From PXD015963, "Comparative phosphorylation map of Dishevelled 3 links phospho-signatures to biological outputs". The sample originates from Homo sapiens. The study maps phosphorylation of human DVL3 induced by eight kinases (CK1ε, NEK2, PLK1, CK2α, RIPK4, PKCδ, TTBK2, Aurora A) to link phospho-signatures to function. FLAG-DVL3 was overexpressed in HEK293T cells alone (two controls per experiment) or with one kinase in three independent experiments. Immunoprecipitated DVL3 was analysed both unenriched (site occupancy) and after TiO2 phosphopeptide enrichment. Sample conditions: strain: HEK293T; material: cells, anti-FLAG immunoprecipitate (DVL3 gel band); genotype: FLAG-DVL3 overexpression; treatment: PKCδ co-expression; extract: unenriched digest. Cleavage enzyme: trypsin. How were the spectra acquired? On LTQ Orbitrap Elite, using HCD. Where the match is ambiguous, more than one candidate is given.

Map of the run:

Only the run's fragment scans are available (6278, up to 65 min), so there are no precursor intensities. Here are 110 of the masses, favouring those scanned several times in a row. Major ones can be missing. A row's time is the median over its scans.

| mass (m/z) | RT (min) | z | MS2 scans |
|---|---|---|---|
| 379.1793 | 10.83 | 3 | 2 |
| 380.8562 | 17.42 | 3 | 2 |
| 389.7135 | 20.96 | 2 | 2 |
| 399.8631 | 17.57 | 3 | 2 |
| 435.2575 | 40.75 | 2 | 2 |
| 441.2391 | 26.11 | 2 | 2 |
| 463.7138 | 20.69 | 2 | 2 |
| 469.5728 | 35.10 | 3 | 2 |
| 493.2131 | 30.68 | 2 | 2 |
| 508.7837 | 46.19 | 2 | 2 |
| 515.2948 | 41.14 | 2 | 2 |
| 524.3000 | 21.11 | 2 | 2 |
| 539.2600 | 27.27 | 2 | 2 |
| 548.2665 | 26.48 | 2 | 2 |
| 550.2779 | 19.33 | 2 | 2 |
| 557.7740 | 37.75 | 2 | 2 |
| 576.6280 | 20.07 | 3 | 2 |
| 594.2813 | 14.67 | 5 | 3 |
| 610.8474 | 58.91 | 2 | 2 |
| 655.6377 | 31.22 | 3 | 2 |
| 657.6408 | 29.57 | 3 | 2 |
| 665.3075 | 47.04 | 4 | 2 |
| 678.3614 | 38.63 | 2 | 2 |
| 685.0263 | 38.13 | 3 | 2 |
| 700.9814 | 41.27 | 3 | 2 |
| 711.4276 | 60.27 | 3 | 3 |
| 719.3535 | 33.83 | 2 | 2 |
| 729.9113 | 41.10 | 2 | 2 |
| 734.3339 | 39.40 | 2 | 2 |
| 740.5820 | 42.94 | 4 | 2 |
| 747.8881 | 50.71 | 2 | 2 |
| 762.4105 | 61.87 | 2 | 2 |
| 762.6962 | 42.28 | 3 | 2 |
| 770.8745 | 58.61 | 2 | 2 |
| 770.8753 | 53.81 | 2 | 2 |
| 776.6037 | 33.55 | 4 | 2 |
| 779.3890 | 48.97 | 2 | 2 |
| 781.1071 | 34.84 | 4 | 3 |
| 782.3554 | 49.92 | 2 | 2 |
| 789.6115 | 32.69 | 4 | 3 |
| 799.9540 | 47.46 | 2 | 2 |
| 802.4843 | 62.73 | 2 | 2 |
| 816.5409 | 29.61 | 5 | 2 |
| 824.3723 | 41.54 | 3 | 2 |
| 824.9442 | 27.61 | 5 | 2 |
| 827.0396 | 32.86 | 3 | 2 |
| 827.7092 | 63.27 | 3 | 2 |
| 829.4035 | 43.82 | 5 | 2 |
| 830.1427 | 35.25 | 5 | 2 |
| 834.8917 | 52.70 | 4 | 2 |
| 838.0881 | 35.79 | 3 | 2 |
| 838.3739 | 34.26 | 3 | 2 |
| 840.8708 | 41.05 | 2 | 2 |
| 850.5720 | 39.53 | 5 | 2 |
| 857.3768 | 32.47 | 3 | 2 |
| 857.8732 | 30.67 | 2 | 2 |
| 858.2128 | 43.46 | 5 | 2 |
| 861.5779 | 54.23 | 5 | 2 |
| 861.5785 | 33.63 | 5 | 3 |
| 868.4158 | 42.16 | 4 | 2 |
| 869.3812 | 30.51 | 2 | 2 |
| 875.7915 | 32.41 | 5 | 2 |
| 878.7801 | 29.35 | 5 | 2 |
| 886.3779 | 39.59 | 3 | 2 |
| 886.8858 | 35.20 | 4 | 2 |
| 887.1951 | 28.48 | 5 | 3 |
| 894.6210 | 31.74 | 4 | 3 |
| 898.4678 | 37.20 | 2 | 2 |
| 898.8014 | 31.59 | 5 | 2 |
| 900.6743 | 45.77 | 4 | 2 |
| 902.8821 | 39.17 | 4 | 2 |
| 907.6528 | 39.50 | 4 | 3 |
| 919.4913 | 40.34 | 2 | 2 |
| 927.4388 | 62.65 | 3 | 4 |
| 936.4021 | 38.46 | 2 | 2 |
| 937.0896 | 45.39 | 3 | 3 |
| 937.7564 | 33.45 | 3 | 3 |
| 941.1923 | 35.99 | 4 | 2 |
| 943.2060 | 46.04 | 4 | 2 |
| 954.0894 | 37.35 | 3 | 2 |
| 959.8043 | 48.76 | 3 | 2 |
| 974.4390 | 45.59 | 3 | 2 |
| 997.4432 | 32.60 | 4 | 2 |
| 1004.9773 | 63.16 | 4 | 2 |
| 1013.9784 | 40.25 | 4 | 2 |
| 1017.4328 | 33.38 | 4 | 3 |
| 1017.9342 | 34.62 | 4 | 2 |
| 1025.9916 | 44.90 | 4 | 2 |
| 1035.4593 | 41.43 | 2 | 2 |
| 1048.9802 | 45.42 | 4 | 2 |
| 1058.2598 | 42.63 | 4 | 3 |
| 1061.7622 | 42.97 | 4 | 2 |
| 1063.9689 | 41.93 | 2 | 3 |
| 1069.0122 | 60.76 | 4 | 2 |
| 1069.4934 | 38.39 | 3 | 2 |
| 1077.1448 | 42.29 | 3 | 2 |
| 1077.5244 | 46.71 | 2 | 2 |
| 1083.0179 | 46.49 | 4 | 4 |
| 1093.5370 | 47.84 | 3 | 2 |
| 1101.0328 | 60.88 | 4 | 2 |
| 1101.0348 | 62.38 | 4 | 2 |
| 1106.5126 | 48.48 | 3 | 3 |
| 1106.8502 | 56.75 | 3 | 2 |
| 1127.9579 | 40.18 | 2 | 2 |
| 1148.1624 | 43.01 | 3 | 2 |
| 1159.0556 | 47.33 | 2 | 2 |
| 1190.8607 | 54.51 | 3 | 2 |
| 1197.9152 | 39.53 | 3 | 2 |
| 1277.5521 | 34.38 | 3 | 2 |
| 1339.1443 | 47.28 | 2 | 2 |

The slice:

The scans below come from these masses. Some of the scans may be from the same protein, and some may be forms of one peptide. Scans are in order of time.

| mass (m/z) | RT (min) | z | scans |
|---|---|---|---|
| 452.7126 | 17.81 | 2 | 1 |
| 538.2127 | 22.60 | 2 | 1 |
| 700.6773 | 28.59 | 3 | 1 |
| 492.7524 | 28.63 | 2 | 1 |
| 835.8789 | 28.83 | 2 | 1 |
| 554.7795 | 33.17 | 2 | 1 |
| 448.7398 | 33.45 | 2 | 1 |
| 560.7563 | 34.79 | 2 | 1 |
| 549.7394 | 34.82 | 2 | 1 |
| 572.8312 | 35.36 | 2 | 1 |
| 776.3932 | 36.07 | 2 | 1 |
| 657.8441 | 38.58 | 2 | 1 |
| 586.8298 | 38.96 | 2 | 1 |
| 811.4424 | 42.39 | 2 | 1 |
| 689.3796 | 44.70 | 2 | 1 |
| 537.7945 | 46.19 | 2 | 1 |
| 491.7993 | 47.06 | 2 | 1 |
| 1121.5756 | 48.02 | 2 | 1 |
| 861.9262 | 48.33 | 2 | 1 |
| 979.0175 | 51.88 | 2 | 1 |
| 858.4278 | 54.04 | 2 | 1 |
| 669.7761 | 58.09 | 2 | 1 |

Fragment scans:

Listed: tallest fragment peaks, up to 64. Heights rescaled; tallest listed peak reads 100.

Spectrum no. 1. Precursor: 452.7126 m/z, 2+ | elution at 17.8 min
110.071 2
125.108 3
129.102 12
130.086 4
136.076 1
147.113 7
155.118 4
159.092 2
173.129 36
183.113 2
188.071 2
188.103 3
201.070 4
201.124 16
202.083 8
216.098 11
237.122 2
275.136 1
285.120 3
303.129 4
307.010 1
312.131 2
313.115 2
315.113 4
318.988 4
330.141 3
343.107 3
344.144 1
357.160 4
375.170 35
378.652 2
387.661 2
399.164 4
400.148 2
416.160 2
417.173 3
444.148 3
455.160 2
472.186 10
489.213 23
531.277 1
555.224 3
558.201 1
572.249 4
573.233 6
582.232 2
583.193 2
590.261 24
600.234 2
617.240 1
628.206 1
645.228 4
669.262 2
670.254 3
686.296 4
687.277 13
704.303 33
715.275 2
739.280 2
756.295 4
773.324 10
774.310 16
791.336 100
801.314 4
Top candidate: LSNTNC[+125.0477]K
ID confidence: very likely
Protein: Chymotrypsinogen A (P00766, Bos taurus), a common contaminant
Peak annotations:
147.113: y1
375.170: y2
489.213: y3
590.261: y4
704.303: y5
791.336: y6
201.124: b2
129.102: y1-H2O
130.086: y1-NH3
357.160: y2-H2O
472.186: y3-NH3
572.249: y4-H2O
573.233: y4-NH3
686.296: y5-H2O
687.277: y5-NH3
344.144: y5-NH3++
773.324: y6-H2O
774.310: y6-NH3
387.661: y6-NH3++
183.113: b2-H2O
173.129: a2
188.103: int(NT-CO)
202.083: int(SN)
216.098: int(NT)
285.120: int(SNT-H2O)
303.129: int(SNT)
312.131: int(NTN-H2O)
315.113: int(NC[+125.0477]-CO)
330.141: int(NTN)
343.107: int(NC[+125.0477])
417.173: int(SNTN)
558.201: int(NTNC[+125.0477])

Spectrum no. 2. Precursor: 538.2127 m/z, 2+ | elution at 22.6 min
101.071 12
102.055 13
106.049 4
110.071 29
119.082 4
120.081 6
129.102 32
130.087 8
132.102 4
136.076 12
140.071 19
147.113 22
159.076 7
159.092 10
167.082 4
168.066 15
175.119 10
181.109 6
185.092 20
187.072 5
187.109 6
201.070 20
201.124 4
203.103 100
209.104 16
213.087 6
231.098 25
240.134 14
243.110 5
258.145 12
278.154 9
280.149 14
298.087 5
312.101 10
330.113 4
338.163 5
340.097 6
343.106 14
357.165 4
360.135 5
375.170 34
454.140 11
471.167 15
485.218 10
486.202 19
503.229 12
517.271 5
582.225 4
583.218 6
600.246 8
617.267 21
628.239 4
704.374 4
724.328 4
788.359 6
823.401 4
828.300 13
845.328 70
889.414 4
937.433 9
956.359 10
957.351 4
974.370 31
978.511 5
Top candidate: TEC[+125.0477]NQC[+125.0477]K
ID confidence: very likely
Protein: RNA-binding protein EWS (EWSR1, Q01844)
Peak annotations:
147.113: y1
375.170: y2
503.229: y3
617.267: y4
845.328: y5
974.370: y6
231.098: b2
129.102: y1-H2O
130.087: y1-NH3
485.218: y3-H2O
486.202: y3-NH3
600.246: y4-NH3
828.300: y5-NH3
956.359: y6-H2O
957.351: y6-NH3
213.087: b2-H2O
203.103: a2
243.110: int(NQ)
343.106: int(C[+125.0477]N)
471.167: int(C[+125.0477]NQ)
101.071: imm(Q)
102.055: imm(E)

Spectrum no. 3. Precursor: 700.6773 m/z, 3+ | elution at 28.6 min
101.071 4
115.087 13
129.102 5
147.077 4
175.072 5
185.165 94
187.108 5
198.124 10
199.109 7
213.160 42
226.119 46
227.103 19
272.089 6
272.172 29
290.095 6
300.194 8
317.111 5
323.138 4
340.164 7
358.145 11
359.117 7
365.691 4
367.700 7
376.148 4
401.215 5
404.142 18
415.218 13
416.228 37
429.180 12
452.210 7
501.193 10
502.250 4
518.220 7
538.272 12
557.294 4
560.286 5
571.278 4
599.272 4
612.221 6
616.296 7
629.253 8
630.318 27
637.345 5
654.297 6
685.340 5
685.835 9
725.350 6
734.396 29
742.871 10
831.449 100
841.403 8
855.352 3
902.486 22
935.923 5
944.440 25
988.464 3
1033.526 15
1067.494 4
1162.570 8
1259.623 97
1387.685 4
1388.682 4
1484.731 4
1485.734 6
Top candidate: LVSSDNPQPEMAPPVHEPR
ID confidence: near certain
Protein: Segment polarity protein dishevelled homolog DVL-2 (DVL2, O14641)
Peak annotations:
272.172: y2
401.215: y3
538.272: y4
637.345: y5
734.396: y6
367.700: y6++
831.449: y7
416.228: y7++
902.486: y8
1033.526: y9
1162.570: y10
1259.623: y11
630.318: y11++
1387.685: y12
1484.731: y13
742.871: y13++
944.440: y17++
213.160: b2
300.194: b3
502.250: b5
616.296: b6
841.403: b8
1067.494: b10
685.340: y12-H2O++
685.835: y12-NH3++
935.923: y17-NH3++
599.272: b6-NH3
185.165: a2
147.077: int(SS-CO)
175.072: int(SS)
187.108: int(VS)
198.124: int(PQ-CO)
199.109: int(PE-CO)
226.119: int(PQ)
227.103: int(PE)
317.111: int(SDN)
340.164: int(NPQ)
358.145: int(PEM)
404.142: int(SSDN)
429.180: int(PEMA)
560.286: int(PPVHE)
654.297: int(PQPEMA)
101.071: imm(Q)
1388.682: y12 M+1
1485.734: y13 M+1

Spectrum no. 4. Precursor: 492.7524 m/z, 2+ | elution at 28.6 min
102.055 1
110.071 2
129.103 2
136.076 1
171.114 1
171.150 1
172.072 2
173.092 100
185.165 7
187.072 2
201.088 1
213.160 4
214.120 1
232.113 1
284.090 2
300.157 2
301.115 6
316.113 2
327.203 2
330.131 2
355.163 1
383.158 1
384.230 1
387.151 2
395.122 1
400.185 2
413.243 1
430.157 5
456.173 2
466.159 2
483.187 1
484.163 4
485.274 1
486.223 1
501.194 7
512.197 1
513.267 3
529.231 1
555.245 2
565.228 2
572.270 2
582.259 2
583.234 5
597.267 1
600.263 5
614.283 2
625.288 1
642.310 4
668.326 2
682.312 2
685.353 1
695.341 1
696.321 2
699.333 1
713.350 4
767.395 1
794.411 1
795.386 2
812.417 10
Top candidate: IVNGEEAVPG
ID confidence: near certain
Protein: Chymotrypsinogen A (P00766, Bos taurus), a common contaminant
Peak annotations:
173.092: y2
213.160: b2
327.203: b3
513.267: b5
642.310: b6
713.350: b7
812.417: b8
625.288: b6-NH3
695.341: b7-H2O
696.321: b7-NH3
794.411: b8-H2O
795.386: b8-NH3
185.165: a2
485.274: a5
685.353: a7
171.114: int(AV)
172.072: int(NG)
187.072: int(GE)
201.088: int(EA)
214.120: int(VN)
300.157: int(EAV)
301.115: int(NGE)
316.113: int(GEE)
330.131: int(EEA)
387.151: int(GEEA)
400.185: int(VNGE)
430.157: int(NGEE)
102.055: imm(E)

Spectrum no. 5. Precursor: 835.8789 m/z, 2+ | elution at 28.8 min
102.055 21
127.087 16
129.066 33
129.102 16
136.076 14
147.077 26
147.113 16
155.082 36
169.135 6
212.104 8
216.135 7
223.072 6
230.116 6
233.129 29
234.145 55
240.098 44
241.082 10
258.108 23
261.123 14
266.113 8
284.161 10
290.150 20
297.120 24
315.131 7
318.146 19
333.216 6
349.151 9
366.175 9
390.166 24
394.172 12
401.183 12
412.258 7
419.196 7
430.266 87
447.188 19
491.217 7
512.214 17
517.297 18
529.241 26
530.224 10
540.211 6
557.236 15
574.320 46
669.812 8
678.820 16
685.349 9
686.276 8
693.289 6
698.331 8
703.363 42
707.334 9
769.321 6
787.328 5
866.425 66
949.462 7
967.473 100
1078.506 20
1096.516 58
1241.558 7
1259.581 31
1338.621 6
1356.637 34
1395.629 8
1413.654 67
Top candidate: EQGPYETYEGSPVSK
ID confidence: near certain
Protein: Ribonucleoside-diphosphate reductase large subunit (RRM1, P23921)
Peak annotations:
147.113: y1
234.145: y2
333.216: y3
430.266: y4
517.297: y5
574.320: y6
703.363: y7
866.425: y8
967.473: y9
1096.516: y10
1259.581: y11
1356.637: y12
678.820: y12++
1413.654: y13
707.334: y13++
258.108: b2
315.131: b3
129.102: y1-H2O
216.135: y2-H2O
412.258: y4-H2O
685.349: y7-H2O
949.462: y9-H2O
1078.506: y10-H2O
1338.621: y12-H2O
669.812: y12-H2O++
698.331: y13-H2O++
240.098: b2-H2O
241.082: b2-NH3
297.120: b3-H2O
394.172: b4-H2O
557.236: b5-H2O
686.276: b6-H2O
787.328: b7-H2O
102.055: a1
230.116: a2
127.087: int(GP-CO)
155.082: int(GP)
233.129: int(PY-CO)
261.123: int(PY)
284.161: int(SPV)
318.146: int(GPY)
390.166: int(PYE)
447.188: int(GPYE)
491.217: int(PYET)
136.076: imm(Y)

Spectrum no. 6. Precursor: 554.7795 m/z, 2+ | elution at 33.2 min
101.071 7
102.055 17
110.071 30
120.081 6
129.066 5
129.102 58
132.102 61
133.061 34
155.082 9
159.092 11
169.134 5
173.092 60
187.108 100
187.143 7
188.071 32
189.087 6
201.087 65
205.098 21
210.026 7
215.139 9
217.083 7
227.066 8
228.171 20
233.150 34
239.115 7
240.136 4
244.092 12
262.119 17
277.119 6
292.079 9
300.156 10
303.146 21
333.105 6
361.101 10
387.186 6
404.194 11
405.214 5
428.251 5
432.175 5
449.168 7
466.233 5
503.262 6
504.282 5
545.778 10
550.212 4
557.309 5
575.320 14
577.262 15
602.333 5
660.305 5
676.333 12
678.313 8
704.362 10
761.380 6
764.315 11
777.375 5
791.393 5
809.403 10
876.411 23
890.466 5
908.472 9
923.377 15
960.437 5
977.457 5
Top candidate: AEVKFEGDTL
ID confidence: near certain
Protein: Green fluorescent protein (GFP, P42212, Aequorea victoria)
Peak annotations:
132.102: y1
233.150: y2
809.403: y7
908.472: y8
201.087: b2
300.156: b3
428.251: b4
575.320: b5
704.362: b6
761.380: b7
876.411: b8
977.457: b9
215.139: y2-H2O
387.186: y4-H2O
791.393: y7-H2O
890.466: y8-H2O
557.309: b5-H2O
960.437: b9-NH3
173.092: a2
545.778: p-H2O++
405.214: int(KFE)
449.168: int(FEGD)
504.282: int(EVKF)
102.055: imm(E)
120.081: imm(F)

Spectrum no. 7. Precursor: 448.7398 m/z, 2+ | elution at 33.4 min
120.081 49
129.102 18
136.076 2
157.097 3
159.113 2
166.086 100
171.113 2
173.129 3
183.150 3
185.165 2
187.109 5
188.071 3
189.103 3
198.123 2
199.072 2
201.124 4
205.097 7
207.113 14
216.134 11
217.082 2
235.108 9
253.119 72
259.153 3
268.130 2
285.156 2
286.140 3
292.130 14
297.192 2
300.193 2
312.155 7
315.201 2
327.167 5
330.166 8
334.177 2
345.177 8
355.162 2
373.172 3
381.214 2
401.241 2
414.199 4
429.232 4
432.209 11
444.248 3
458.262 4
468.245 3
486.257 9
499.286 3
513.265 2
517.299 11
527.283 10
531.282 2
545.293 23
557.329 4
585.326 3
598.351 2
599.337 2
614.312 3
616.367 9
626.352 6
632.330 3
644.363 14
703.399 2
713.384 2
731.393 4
Top candidate: SKESLVSF
ID confidence: near certain
Protein: DnaJ homolog subfamily C member 10 (DNAJC10, Q8IXB1)
Peak annotations:
166.086: y1
253.119: y2
216.134: b2
345.177: b3
432.209: b4
545.293: b5
644.363: b6
731.393: b7
235.108: y2-H2O
334.177: y3-H2O
198.123: b2-H2O
327.167: b3-H2O
414.199: b4-H2O
527.283: b5-H2O
626.352: b6-H2O
713.384: b7-H2O
517.299: a5
616.367: a6
703.399: a7
159.113: int(VS-CO)
173.129: int(SL-CO)
187.109: int(VS)
199.072: int(ES-H2O)
201.124: int(SL)
217.082: int(ES)
300.193: int(SLV)
312.155: int(ESL-H2O)
330.166: int(ESL)
429.232: int(ESLV)
458.262: int(KESL)
120.081: imm(F)

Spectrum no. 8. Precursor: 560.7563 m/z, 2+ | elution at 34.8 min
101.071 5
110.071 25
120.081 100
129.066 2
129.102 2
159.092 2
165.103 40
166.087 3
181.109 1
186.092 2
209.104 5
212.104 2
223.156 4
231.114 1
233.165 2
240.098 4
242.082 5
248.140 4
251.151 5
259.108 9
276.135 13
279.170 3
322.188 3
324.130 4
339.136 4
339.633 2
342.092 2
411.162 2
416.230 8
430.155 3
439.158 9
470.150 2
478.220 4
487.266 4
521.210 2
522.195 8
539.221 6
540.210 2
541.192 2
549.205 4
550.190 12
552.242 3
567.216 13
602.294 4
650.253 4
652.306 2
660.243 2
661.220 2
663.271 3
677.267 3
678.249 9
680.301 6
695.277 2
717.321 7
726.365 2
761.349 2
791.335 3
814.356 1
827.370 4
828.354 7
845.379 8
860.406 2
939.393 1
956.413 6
Top candidate: FQQDDAHIF
ID confidence: near certain
Protein: Threonine--tRNA ligase 1, cytoplasmic (TARS1, P26639) (or a close relative)
Peak annotations:
166.087: y1
279.170: y2
416.230: y3
487.266: y4
602.294: y5
717.321: y6
845.379: y7
276.135: b2
478.220: b8++
827.370: y7-H2O
828.354: y7-NH3
956.413: y8-NH3
259.108: b2-NH3
248.140: a2
552.242: p-NH3++
181.109: int(AH-CO)
209.104: int(AH)
223.156: int(HI-CO)
251.151: int(HI)
322.188: int(AHI)
324.130: int(DAH)
430.155: int(QDDA)
439.158: int(DDAH)
101.071: imm(Q)
110.071: imm(H)
120.081: imm(F)

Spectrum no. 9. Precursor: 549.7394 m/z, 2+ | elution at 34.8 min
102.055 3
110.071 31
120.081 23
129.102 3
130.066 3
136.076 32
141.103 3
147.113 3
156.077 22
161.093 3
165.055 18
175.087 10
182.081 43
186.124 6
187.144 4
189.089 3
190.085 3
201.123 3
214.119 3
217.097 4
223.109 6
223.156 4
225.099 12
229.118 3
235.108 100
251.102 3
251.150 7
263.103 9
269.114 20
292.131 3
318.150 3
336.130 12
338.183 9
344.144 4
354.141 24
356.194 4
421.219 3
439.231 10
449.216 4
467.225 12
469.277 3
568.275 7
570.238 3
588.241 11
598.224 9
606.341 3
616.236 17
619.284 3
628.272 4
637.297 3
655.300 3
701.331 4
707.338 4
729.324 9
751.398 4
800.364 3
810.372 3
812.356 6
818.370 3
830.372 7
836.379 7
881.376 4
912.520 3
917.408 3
Top candidate: DFESHITSY
ID confidence: near certain
Protein: Eukaryotic translation initiation factor 3 subunit C (EIF3C, Q99613) (or a close relative)
Peak annotations:
182.081: y1
269.114: y2
707.338: y6
836.379: y7
263.103: b2
616.236: b5
729.324: b6
830.372: b7
917.408: b8
251.102: y2-H2O
818.370: y7-H2O
598.224: b5-H2O
812.356: b7-H2O
235.108: a2
588.241: a5
701.331: a6
161.093: int(TS-CO)
189.089: int(TS)
223.156: int(HI-CO)
225.099: int(SH)
251.150: int(HI)
336.130: int(ESH-H2O)
338.183: int(SHI)
354.141: int(ESH)
439.231: int(SHIT)
467.225: int(ESHI)
102.055: imm(E)
110.071: imm(H)
120.081: imm(F)
136.076: imm(Y)

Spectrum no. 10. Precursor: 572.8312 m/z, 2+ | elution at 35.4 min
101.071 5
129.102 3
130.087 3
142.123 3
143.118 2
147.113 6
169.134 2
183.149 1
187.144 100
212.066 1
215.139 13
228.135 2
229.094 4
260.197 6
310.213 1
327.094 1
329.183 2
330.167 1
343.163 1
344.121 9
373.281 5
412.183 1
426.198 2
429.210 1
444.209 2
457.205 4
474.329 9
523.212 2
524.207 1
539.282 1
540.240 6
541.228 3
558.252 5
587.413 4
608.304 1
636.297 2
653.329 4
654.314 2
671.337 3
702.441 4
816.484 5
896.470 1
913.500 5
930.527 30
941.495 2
Top candidate: TINNDITLLK
ID confidence: near certain
Protein: Chymotrypsinogen A (P00766, Bos taurus), a common contaminant
Peak annotations:
147.113: y1
260.197: y2
373.281: y3
474.329: y4
587.413: y5
702.441: y6
816.484: y7
930.527: y8
215.139: b2
329.183: b3
558.252: b5
671.337: b6
129.102: y1-H2O
130.087: y1-NH3
913.500: y8-NH3
426.198: b4-NH3
540.240: b5-H2O
541.228: b5-NH3
653.329: b6-H2O
654.314: b6-NH3
187.144: a2
228.135: int(IN)
229.094: int(NN)
330.167: int(DIT)
343.163: int(NDI)
344.121: int(NND)
444.209: int(NDIT)
457.205: int(INND)

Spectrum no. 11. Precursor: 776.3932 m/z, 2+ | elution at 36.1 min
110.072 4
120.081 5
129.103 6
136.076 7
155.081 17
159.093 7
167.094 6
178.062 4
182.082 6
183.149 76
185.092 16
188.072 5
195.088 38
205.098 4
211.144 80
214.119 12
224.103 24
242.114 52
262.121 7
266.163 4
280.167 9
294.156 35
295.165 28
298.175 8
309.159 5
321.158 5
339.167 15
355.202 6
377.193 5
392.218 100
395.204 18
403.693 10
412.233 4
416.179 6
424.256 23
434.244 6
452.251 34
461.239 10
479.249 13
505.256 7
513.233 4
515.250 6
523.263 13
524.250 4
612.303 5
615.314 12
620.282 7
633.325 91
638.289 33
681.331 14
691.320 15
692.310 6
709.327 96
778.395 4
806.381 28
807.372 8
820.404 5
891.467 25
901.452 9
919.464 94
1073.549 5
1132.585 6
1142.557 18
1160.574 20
Top candidate: GHVTQDAPIPGSPLY
ID confidence: near certain
Protein: 116 kDa U5 small nuclear ribonucleoprotein component (EFTUD2, Q15029)
Peak annotations:
182.082: y1
295.165: y2
392.218: y3
479.249: y4
633.325: y6
195.088: b2
294.156: b3
395.204: b4
523.263: b5
638.289: b6
709.327: b7
806.381: b8
403.693: b8++
919.464: b9
1160.574: b12
461.239: y4-H2O
615.314: y6-H2O
377.193: b4-H2O
505.256: b5-H2O
620.282: b6-H2O
691.320: b7-H2O
901.452: b9-H2O
1142.557: b12-H2O
167.094: a2
266.163: a3
681.331: a7
891.467: a9
155.081: int(PG)
183.149: int(PI-CO)
185.092: int(SP)
211.144: int(PI)
224.103: int(PGS-H2O)
242.114: int(PGS)
280.167: int(SPL-H2O)
298.175: int(SPL)
339.167: int(PGSP)
416.179: int(TQDA)
452.251: int(PIPGS)
110.072: imm(H)
136.076: imm(Y)

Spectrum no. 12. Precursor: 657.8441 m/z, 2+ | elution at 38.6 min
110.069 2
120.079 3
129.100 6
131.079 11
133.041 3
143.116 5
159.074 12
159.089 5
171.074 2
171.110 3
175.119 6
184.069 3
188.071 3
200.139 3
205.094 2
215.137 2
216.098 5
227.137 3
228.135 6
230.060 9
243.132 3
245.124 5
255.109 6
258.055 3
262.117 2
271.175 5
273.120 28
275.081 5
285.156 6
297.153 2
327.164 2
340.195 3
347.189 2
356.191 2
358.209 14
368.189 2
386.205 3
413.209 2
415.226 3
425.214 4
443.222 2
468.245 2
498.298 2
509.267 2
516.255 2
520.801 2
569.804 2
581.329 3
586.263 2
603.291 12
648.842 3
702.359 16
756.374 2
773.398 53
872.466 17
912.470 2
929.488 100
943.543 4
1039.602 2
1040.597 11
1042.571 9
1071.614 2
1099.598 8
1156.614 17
Top candidate: SAGGIGVAVSC[+125.0477]IR
ID confidence: very likely
Protein: Ribonucleoside-diphosphate reductase large subunit (RRM1, P23921)
Peak annotations:
175.119: y1
516.255: y3
603.291: y4
702.359: y5
773.398: y6
872.466: y7
929.488: y8
1042.571: y9
1099.598: y10
1156.614: y11
159.074: b2
216.098: b3
273.120: b4
386.205: b5
443.222: b6
271.175: y2-NH3
586.263: y4-NH3
756.374: y6-NH3
569.804: y11-H2O++
255.109: b4-H2O
368.189: b5-H2O
425.214: b6-H2O
131.079: a2
245.124: a4
358.209: a5
648.842: p-H2O++
228.135: int(GGI)
285.156: int(GGIG)

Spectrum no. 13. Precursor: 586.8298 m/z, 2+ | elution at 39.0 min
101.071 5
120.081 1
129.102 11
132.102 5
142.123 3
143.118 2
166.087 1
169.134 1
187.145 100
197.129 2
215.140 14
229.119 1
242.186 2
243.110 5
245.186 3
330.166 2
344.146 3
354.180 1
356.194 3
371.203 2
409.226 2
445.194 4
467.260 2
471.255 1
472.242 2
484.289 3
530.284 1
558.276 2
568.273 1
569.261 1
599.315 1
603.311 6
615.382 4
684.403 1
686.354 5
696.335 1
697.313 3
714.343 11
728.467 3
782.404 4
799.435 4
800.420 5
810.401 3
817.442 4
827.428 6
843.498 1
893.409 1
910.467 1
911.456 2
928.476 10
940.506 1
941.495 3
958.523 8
Top candidate: TIDDLKNQIL
ID confidence: near certain
Protein: Keratin, type I cytoskeletal 10 (KRT10, P13645) (or a close relative), a common contaminant
Peak annotations:
132.102: y1
245.186: y2
615.382: y5
728.467: y6
843.498: y7
958.523: y8
215.140: b2
330.166: b3
445.194: b4
558.276: b5
800.420: b7
928.476: b8
940.506: y8-H2O
941.495: y8-NH3
471.255: y8-NH3++
197.129: b2-H2O
782.404: b7-H2O
910.467: b8-H2O
911.456: b8-NH3
187.145: a2
530.284: a5
229.119: int(ID)
242.186: int(LK)
243.110: int(NQ)
344.146: int(IDD)
356.194: int(NQI)
371.203: int(KNQ)
472.242: int(DDLK)
484.289: int(LKNQ)
101.071: imm(Q)

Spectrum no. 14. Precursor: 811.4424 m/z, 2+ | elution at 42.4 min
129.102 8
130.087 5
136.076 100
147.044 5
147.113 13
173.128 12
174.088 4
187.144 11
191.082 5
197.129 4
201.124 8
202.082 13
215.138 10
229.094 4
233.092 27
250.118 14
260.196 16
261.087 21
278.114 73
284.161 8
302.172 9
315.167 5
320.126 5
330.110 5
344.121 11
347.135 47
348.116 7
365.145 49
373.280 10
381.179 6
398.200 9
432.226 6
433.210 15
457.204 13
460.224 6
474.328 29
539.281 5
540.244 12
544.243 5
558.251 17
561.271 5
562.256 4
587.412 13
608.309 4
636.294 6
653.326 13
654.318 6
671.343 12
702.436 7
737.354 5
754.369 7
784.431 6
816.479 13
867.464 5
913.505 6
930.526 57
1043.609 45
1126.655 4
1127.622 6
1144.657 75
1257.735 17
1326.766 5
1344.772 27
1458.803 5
Compared with scan 10, this peptide measures about 477.22 Da heavier. Recurring here: that scan's y1, y2, y3, y4, y5, y6, y7 and y8.
Top candidate: YNSLTINNDITLLK
ID confidence: near certain
Protein: Chymotrypsinogen A (P00766, Bos taurus), a common contaminant
Peak annotations:
147.113: y1
260.196: y2
373.280: y3
474.328: y4
587.412: y5
702.436: y6
816.479: y7
930.526: y8
1043.609: y9
1144.657: y10
1257.735: y11
1344.772: y12
1458.803: y13
278.114: b2
365.145: b3
129.102: y1-H2O
130.087: y1-NH3
913.505: y8-NH3
1126.655: y10-H2O
1127.622: y10-NH3
1326.766: y12-H2O
261.087: b2-NH3
347.135: b3-H2O
348.116: b3-NH3
460.224: b4-H2O
561.271: b5-H2O
562.256: b5-NH3
250.118: a2
173.128: int(SL-CO)
174.088: int(NS-CO)
187.144: int(LT-CO)
197.129: int(LT-H2O)
201.124: int(SL)
202.082: int(NS)
215.138: int(LT)
229.094: int(NN)
284.161: int(SLT-H2O)
302.172: int(SLT)
315.167: int(NSL)
344.121: int(NND)
457.204: int(INND)
136.076: imm(Y)

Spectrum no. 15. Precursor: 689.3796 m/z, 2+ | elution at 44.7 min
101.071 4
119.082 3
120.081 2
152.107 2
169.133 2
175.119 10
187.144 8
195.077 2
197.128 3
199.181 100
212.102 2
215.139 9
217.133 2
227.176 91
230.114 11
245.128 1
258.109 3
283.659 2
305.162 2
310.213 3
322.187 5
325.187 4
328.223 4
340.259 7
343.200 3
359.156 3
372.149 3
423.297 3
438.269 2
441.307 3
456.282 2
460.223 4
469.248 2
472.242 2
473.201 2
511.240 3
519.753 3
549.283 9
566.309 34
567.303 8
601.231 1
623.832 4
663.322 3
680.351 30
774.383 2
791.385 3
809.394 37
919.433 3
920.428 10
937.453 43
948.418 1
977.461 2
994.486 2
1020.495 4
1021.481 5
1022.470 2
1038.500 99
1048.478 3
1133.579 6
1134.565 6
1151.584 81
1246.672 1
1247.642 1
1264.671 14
Top candidate: ILLTQENPFFR
ID confidence: near certain
Protein: RNA cytosine C(5)-methyltransferase NSUN2 (NSUN2, Q08J23)
Peak annotations:
175.119: y1
322.187: y2
566.309: y4
680.351: y5
809.394: y6
937.453: y7
1038.500: y8
519.753: y8++
1151.584: y9
1264.671: y10
227.176: b2
340.259: b3
441.307: b4
305.162: y2-NH3
549.283: y4-NH3
663.322: y5-NH3
791.385: y6-H2O
920.428: y7-NH3
460.223: y7-H2O++
1020.495: y8-H2O
1021.481: y8-NH3
511.240: y8-NH3++
1133.579: y9-H2O
1134.565: y9-NH3
1247.642: y10-NH3
623.832: y10-H2O++
423.297: b4-H2O
199.181: a2
187.144: int(LT-CO)
197.128: int(LT-H2O)
212.102: int(NP)
215.139: int(LT)
217.133: int(PF-CO)
230.114: int(TQ)
245.128: int(PF)
258.109: int(QE)
310.213: int(LLT-H2O)
325.187: int(LTQ-H2O)
328.223: int(LLT)
343.200: int(LTQ)
359.156: int(TQE)
372.149: int(QEN)
456.282: int(LLTQ)
472.242: int(LTQE)
473.201: int(TQEN)
101.071: imm(Q)
120.081: imm(F)

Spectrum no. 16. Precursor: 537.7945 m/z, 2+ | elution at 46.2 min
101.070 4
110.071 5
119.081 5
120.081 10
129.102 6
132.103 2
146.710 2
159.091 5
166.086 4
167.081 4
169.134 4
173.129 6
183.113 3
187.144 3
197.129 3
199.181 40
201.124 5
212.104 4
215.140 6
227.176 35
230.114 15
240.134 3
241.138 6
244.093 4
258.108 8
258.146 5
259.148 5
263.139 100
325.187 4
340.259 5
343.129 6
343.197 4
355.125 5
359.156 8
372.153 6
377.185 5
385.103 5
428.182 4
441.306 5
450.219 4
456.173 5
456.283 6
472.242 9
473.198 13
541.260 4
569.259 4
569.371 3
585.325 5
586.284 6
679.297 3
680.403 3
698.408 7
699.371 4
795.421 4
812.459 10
Against scan 15, this peptide measures about 303.17 Da lighter. Recurring here: that scan's b2, b3 and b4. Shifted by that mass: scan 15's y4 to 263.139 (y2 here), y5 to 377.185 (y3 here).
Top candidate: ILLTQENPF
ID confidence: near certain
Protein: RNA cytosine C(5)-methyltransferase NSUN2 (NSUN2, Q08J23)
Peak annotations:
166.086: y1
263.139: y2
377.185: y3
227.176: b2
340.259: b3
441.306: b4
569.371: b5
698.408: b6
812.459: b7
680.403: b6-H2O
795.421: b7-NH3
199.181: a2
187.144: int(LT-CO)
197.129: int(LT-H2O)
212.104: int(NP)
215.140: int(LT)
230.114: int(TQ)
244.093: int(EN)
258.108: int(QE)
325.187: int(LTQ-H2O)
343.197: int(LTQ)
359.156: int(TQE)
372.153: int(QEN)
456.283: int(LLTQ)
472.242: int(LTQE)
473.198: int(TQEN)
101.070: imm(Q)
120.081: imm(F)

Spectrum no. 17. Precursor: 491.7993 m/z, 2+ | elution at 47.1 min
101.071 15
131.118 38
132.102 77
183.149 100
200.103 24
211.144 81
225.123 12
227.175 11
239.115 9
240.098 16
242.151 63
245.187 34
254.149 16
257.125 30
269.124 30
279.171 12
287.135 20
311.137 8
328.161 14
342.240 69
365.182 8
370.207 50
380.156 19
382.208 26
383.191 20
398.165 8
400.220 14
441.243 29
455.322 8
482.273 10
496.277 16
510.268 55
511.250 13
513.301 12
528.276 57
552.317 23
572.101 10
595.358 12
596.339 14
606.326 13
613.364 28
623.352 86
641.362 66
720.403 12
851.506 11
Top candidate: LQQASLPLL
ID confidence: near certain
Protein: Chymotrypsinogen A (P00766, Bos taurus), a common contaminant
Peak annotations:
132.102: y1
245.187: y2
342.240: y3
455.322: y4
242.151: b2
370.207: b3
441.243: b4
528.276: b5
641.362: b6
851.506: b8
227.175: y2-H2O
225.123: b2-NH3
510.268: b5-H2O
511.250: b5-NH3
623.352: b6-H2O
720.403: b7-H2O
613.364: a6
183.149: int(LP-CO)
200.103: int(QA)
211.144: int(LP)
257.125: int(QQ)
269.124: int(QAS-H2O)
287.135: int(QAS)
328.161: int(QQA)
400.220: int(QASL)
101.071: imm(Q)

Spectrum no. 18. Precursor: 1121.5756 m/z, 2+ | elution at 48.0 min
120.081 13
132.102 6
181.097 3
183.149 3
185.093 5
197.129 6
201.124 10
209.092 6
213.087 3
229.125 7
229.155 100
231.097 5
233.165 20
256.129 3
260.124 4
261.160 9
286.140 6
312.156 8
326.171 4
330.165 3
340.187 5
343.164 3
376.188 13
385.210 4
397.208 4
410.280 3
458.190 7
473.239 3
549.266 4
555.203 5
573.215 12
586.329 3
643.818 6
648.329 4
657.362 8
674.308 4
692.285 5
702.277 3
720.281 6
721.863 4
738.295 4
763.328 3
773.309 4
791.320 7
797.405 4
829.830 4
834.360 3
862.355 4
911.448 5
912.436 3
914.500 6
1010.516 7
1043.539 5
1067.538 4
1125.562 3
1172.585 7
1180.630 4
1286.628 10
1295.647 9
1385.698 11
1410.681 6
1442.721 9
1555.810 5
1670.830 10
Top candidate: FIDPLAKEEENVGIDITEPL
ID confidence: near certain
Protein: DNA replication licensing factor MCM4 (MCM4, P33991)
Peak annotations:
132.102: y1
229.155: y2
261.160: b2
376.188: b3
473.239: b4
586.329: b5
657.362: b6
914.500: b8
1043.539: b9
1172.585: b10
1286.628: b11
643.818: b11++
1385.698: b12
1442.721: b13
721.863: b13++
1555.810: b14
1670.830: b15
340.187: y3-H2O
233.165: a2
185.093: int(DP-CO)
213.087: int(DP)
231.097: int(TE)
286.140: int(GID)
312.156: int(DIT-H2O)
326.171: int(IDP)
330.165: int(DIT)
343.164: int(ENV)
385.210: int(VGID)
397.208: int(DPLA)
120.081: imm(F)

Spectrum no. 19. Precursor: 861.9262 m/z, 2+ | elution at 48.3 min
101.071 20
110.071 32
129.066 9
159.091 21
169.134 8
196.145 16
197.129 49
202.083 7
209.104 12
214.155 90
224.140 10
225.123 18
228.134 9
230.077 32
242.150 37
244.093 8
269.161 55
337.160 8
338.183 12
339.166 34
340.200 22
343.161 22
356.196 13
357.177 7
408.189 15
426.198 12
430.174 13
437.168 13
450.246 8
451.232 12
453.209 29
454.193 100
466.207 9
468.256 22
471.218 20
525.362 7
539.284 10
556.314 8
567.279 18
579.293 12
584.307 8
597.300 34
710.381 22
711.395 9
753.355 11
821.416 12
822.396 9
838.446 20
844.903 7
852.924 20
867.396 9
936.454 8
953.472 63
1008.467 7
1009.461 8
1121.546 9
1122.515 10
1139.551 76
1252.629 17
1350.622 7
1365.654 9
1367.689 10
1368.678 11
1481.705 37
Top candidate: QLNDLWDQIEQAHL
ID confidence: near certain
Protein: Cell division cycle 5-like protein (CDC5L, Q99459)
Peak annotations:
269.161: y2
340.200: y3
468.256: y4
597.300: y5
710.381: y6
838.446: y7
953.472: y8
1139.551: y9
1252.629: y10
1481.705: y12
242.150: b2
356.196: b3
471.218: b4
584.307: b5
450.246: y4-H2O
451.232: y4-NH3
579.293: y5-H2O
821.416: y7-NH3
936.454: y8-NH3
1121.546: y9-H2O
1122.515: y9-NH3
1350.622: y11-NH3
224.140: b2-H2O
225.123: b2-NH3
338.183: b3-H2O
339.166: b3-NH3
453.209: b4-H2O
454.193: b4-NH3
567.279: b5-NH3
753.355: b6-NH3
867.396: b7-H2O
1365.654: b11-H2O
101.071: a1
214.155: a2
556.314: a5
852.924: p-H2O++
202.083: int(ND-CO)
209.104: int(AH)
228.134: int(LN)
230.077: int(ND)
244.093: int(DQ)
337.160: int(QAH)
343.161: int(LND)
357.177: int(DQI)
430.174: int(WDQ)
466.207: int(EQAH)
110.071: imm(H)
159.091: imm(W)

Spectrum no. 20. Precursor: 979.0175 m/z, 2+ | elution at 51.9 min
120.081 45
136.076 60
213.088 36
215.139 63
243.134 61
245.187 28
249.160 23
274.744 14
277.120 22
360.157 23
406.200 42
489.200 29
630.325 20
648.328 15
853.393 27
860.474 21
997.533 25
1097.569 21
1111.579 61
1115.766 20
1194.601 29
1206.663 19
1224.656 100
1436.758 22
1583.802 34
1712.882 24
Top candidate: EIYLEVIHNLPDFELL
ID confidence: near certain
Protein: DnaJ homolog subfamily C member 10 (DNAJC10, Q8IXB1)
Peak annotations:
245.187: y2
1097.569: y9
243.134: b2
406.200: b3
648.328: b5
860.474: b7
997.533: b8
1111.579: b9
1224.656: b10
1436.758: b12
1583.802: b13
1712.882: b14
630.325: b5-H2O
1206.663: b10-H2O
215.139: a2
213.088: int(PD)
277.120: int(FE)
360.157: int(PDF)
489.200: int(PDFE)
120.081: imm(F)
136.076: imm(Y)

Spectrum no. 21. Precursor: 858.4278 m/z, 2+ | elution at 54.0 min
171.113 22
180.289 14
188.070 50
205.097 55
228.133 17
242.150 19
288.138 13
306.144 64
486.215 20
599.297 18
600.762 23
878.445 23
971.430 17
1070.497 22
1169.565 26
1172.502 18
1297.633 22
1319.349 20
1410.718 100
Top candidate: GLAEDIENEVVQITW
ID confidence: near certain
Protein: 116 kDa U5 small nuclear ribonucleoprotein component (EFTUD2, Q15029)
Peak annotations:
205.097: y1
306.144: y2
171.113: b2
242.150: b3
486.215: b5
599.297: b6
971.430: b9
1070.497: b10
1169.565: b11
1297.633: b12
1410.718: b13
228.133: int(VQ)

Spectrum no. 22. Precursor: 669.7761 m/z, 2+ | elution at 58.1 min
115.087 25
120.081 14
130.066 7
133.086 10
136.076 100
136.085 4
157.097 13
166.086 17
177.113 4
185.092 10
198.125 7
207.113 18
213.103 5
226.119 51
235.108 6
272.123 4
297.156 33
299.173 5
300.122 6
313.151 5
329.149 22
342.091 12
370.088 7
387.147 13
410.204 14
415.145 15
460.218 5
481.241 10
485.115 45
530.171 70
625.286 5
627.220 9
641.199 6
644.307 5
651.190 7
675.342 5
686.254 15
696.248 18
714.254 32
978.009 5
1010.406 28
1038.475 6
Top candidate: C[+125.0477]WDPSPQAYF
ID confidence: very likely
Protein: Segment polarity protein dishevelled homolog DVL-2 (DVL2, O14641)
Peak annotations:
166.086: y1
329.149: y2
625.286: y5
415.145: b2
530.171: b3
627.220: b4
714.254: b5
1010.406: b8
696.248: b5-H2O
387.147: a2
157.097: int(PS-CO)
185.092: int(PS)
198.125: int(PQ-CO)
207.113: int(AY-CO)
226.119: int(PQ)
235.108: int(AY)
297.156: int(PQA)
300.122: int(DPS)
313.151: int(SPQ)
410.204: int(PSPQ)
460.218: int(PQAY)
481.241: int(PSPQA)
644.307: int(PSPQAY)
120.081: imm(F)
136.076: imm(Y)

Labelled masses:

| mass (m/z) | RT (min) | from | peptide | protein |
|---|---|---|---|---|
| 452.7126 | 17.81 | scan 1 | LSNTNC[+125.0477]K | Chymotrypsinogen A (P00766) of Bos taurus, a contaminant |
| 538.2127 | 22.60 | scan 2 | TEC[+125.0477]NQC[+125.0477]K | EWSR1 |
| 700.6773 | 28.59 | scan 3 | LVSSDNPQPEMAPPVHEPR | DVL2 |
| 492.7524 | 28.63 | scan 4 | IVNGEEAVPG | Chymotrypsinogen A (P00766) of Bos taurus, a contaminant |
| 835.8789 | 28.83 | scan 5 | EQGPYETYEGSPVSK | RRM1 |
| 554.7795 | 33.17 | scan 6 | AEVKFEGDTL | GFP |
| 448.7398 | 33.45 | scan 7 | SKESLVSF | DNAJC10 |
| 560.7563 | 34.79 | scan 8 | FQQDDAHIF | TARS1 (or a close relative) |
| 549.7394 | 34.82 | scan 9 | DFESHITSY | EIF3C (or a close relative) |
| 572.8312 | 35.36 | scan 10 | TINNDITLLK | Chymotrypsinogen A (P00766) of Bos taurus, a contaminant |
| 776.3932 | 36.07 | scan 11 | GHVTQDAPIPGSPLY | EFTUD2 |
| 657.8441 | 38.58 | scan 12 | SAGGIGVAVSC[+125.0477]IR | RRM1 |
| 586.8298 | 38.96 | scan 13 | TIDDLKNQIL | KRT10 (or a close relative), a contaminant |
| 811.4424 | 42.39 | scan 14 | YNSLTINNDITLLK | Chymotrypsinogen A (P00766) of Bos taurus, a contaminant |
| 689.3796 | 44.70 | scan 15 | ILLTQENPFFR | NSUN2 |
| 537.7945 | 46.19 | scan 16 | ILLTQENPF | NSUN2 |
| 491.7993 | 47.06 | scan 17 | LQQASLPLL | Chymotrypsinogen A (P00766) of Bos taurus, a contaminant |
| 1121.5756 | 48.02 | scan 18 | FIDPLAKEEENVGIDITEPL | MCM4 |
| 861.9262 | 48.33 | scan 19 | QLNDLWDQIEQAHL | CDC5L |
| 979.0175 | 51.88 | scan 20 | EIYLEVIHNLPDFELL | DNAJC10 |
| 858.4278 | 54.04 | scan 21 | GLAEDIENEVVQITW | EFTUD2 |
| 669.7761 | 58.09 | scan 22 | C[+125.0477]WDPSPQAYF | DVL2 |

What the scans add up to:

- Scans 1, 4, 10, 14 and 17: 5 peptides of Chymotrypsinogen A (P00766, Bos taurus), a common contaminant. These scans cover residues 16-25, 94-107 and 155-169 of its 245 residues.
- Scans 3 and 22: 2 peptides of Segment polarity protein dishevelled homolog DVL-2 (DVL2, O14641). These scans cover residues 89-107 and 354-363 of its 736 residues.
- Scans 5 and 12: 2 peptides of Ribonucleoside-diphosphate reductase large subunit (RRM1, P23921). These scans cover residues 244-256 and 549-563 of its 792 residues.
- Scans 7 and 20: 2 peptides of DnaJ homolog subfamily C member 10 (DNAJC10, Q8IXB1). These scans cover residues 221-228 and 338-353 of its 793 residues.
- Scans 11 and 21: 2 peptides of 116 kDa U5 small nuclear ribonucleoprotein component (EFTUD2, Q15029). These scans cover residues 695-709 and 855-869 of its 972 residues.
- Scans 15 and 16: 2 peptides of RNA cytosine C(5)-methyltransferase NSUN2 (NSUN2, Q08J23). These scans cover residues 629-639 of its 767 residues.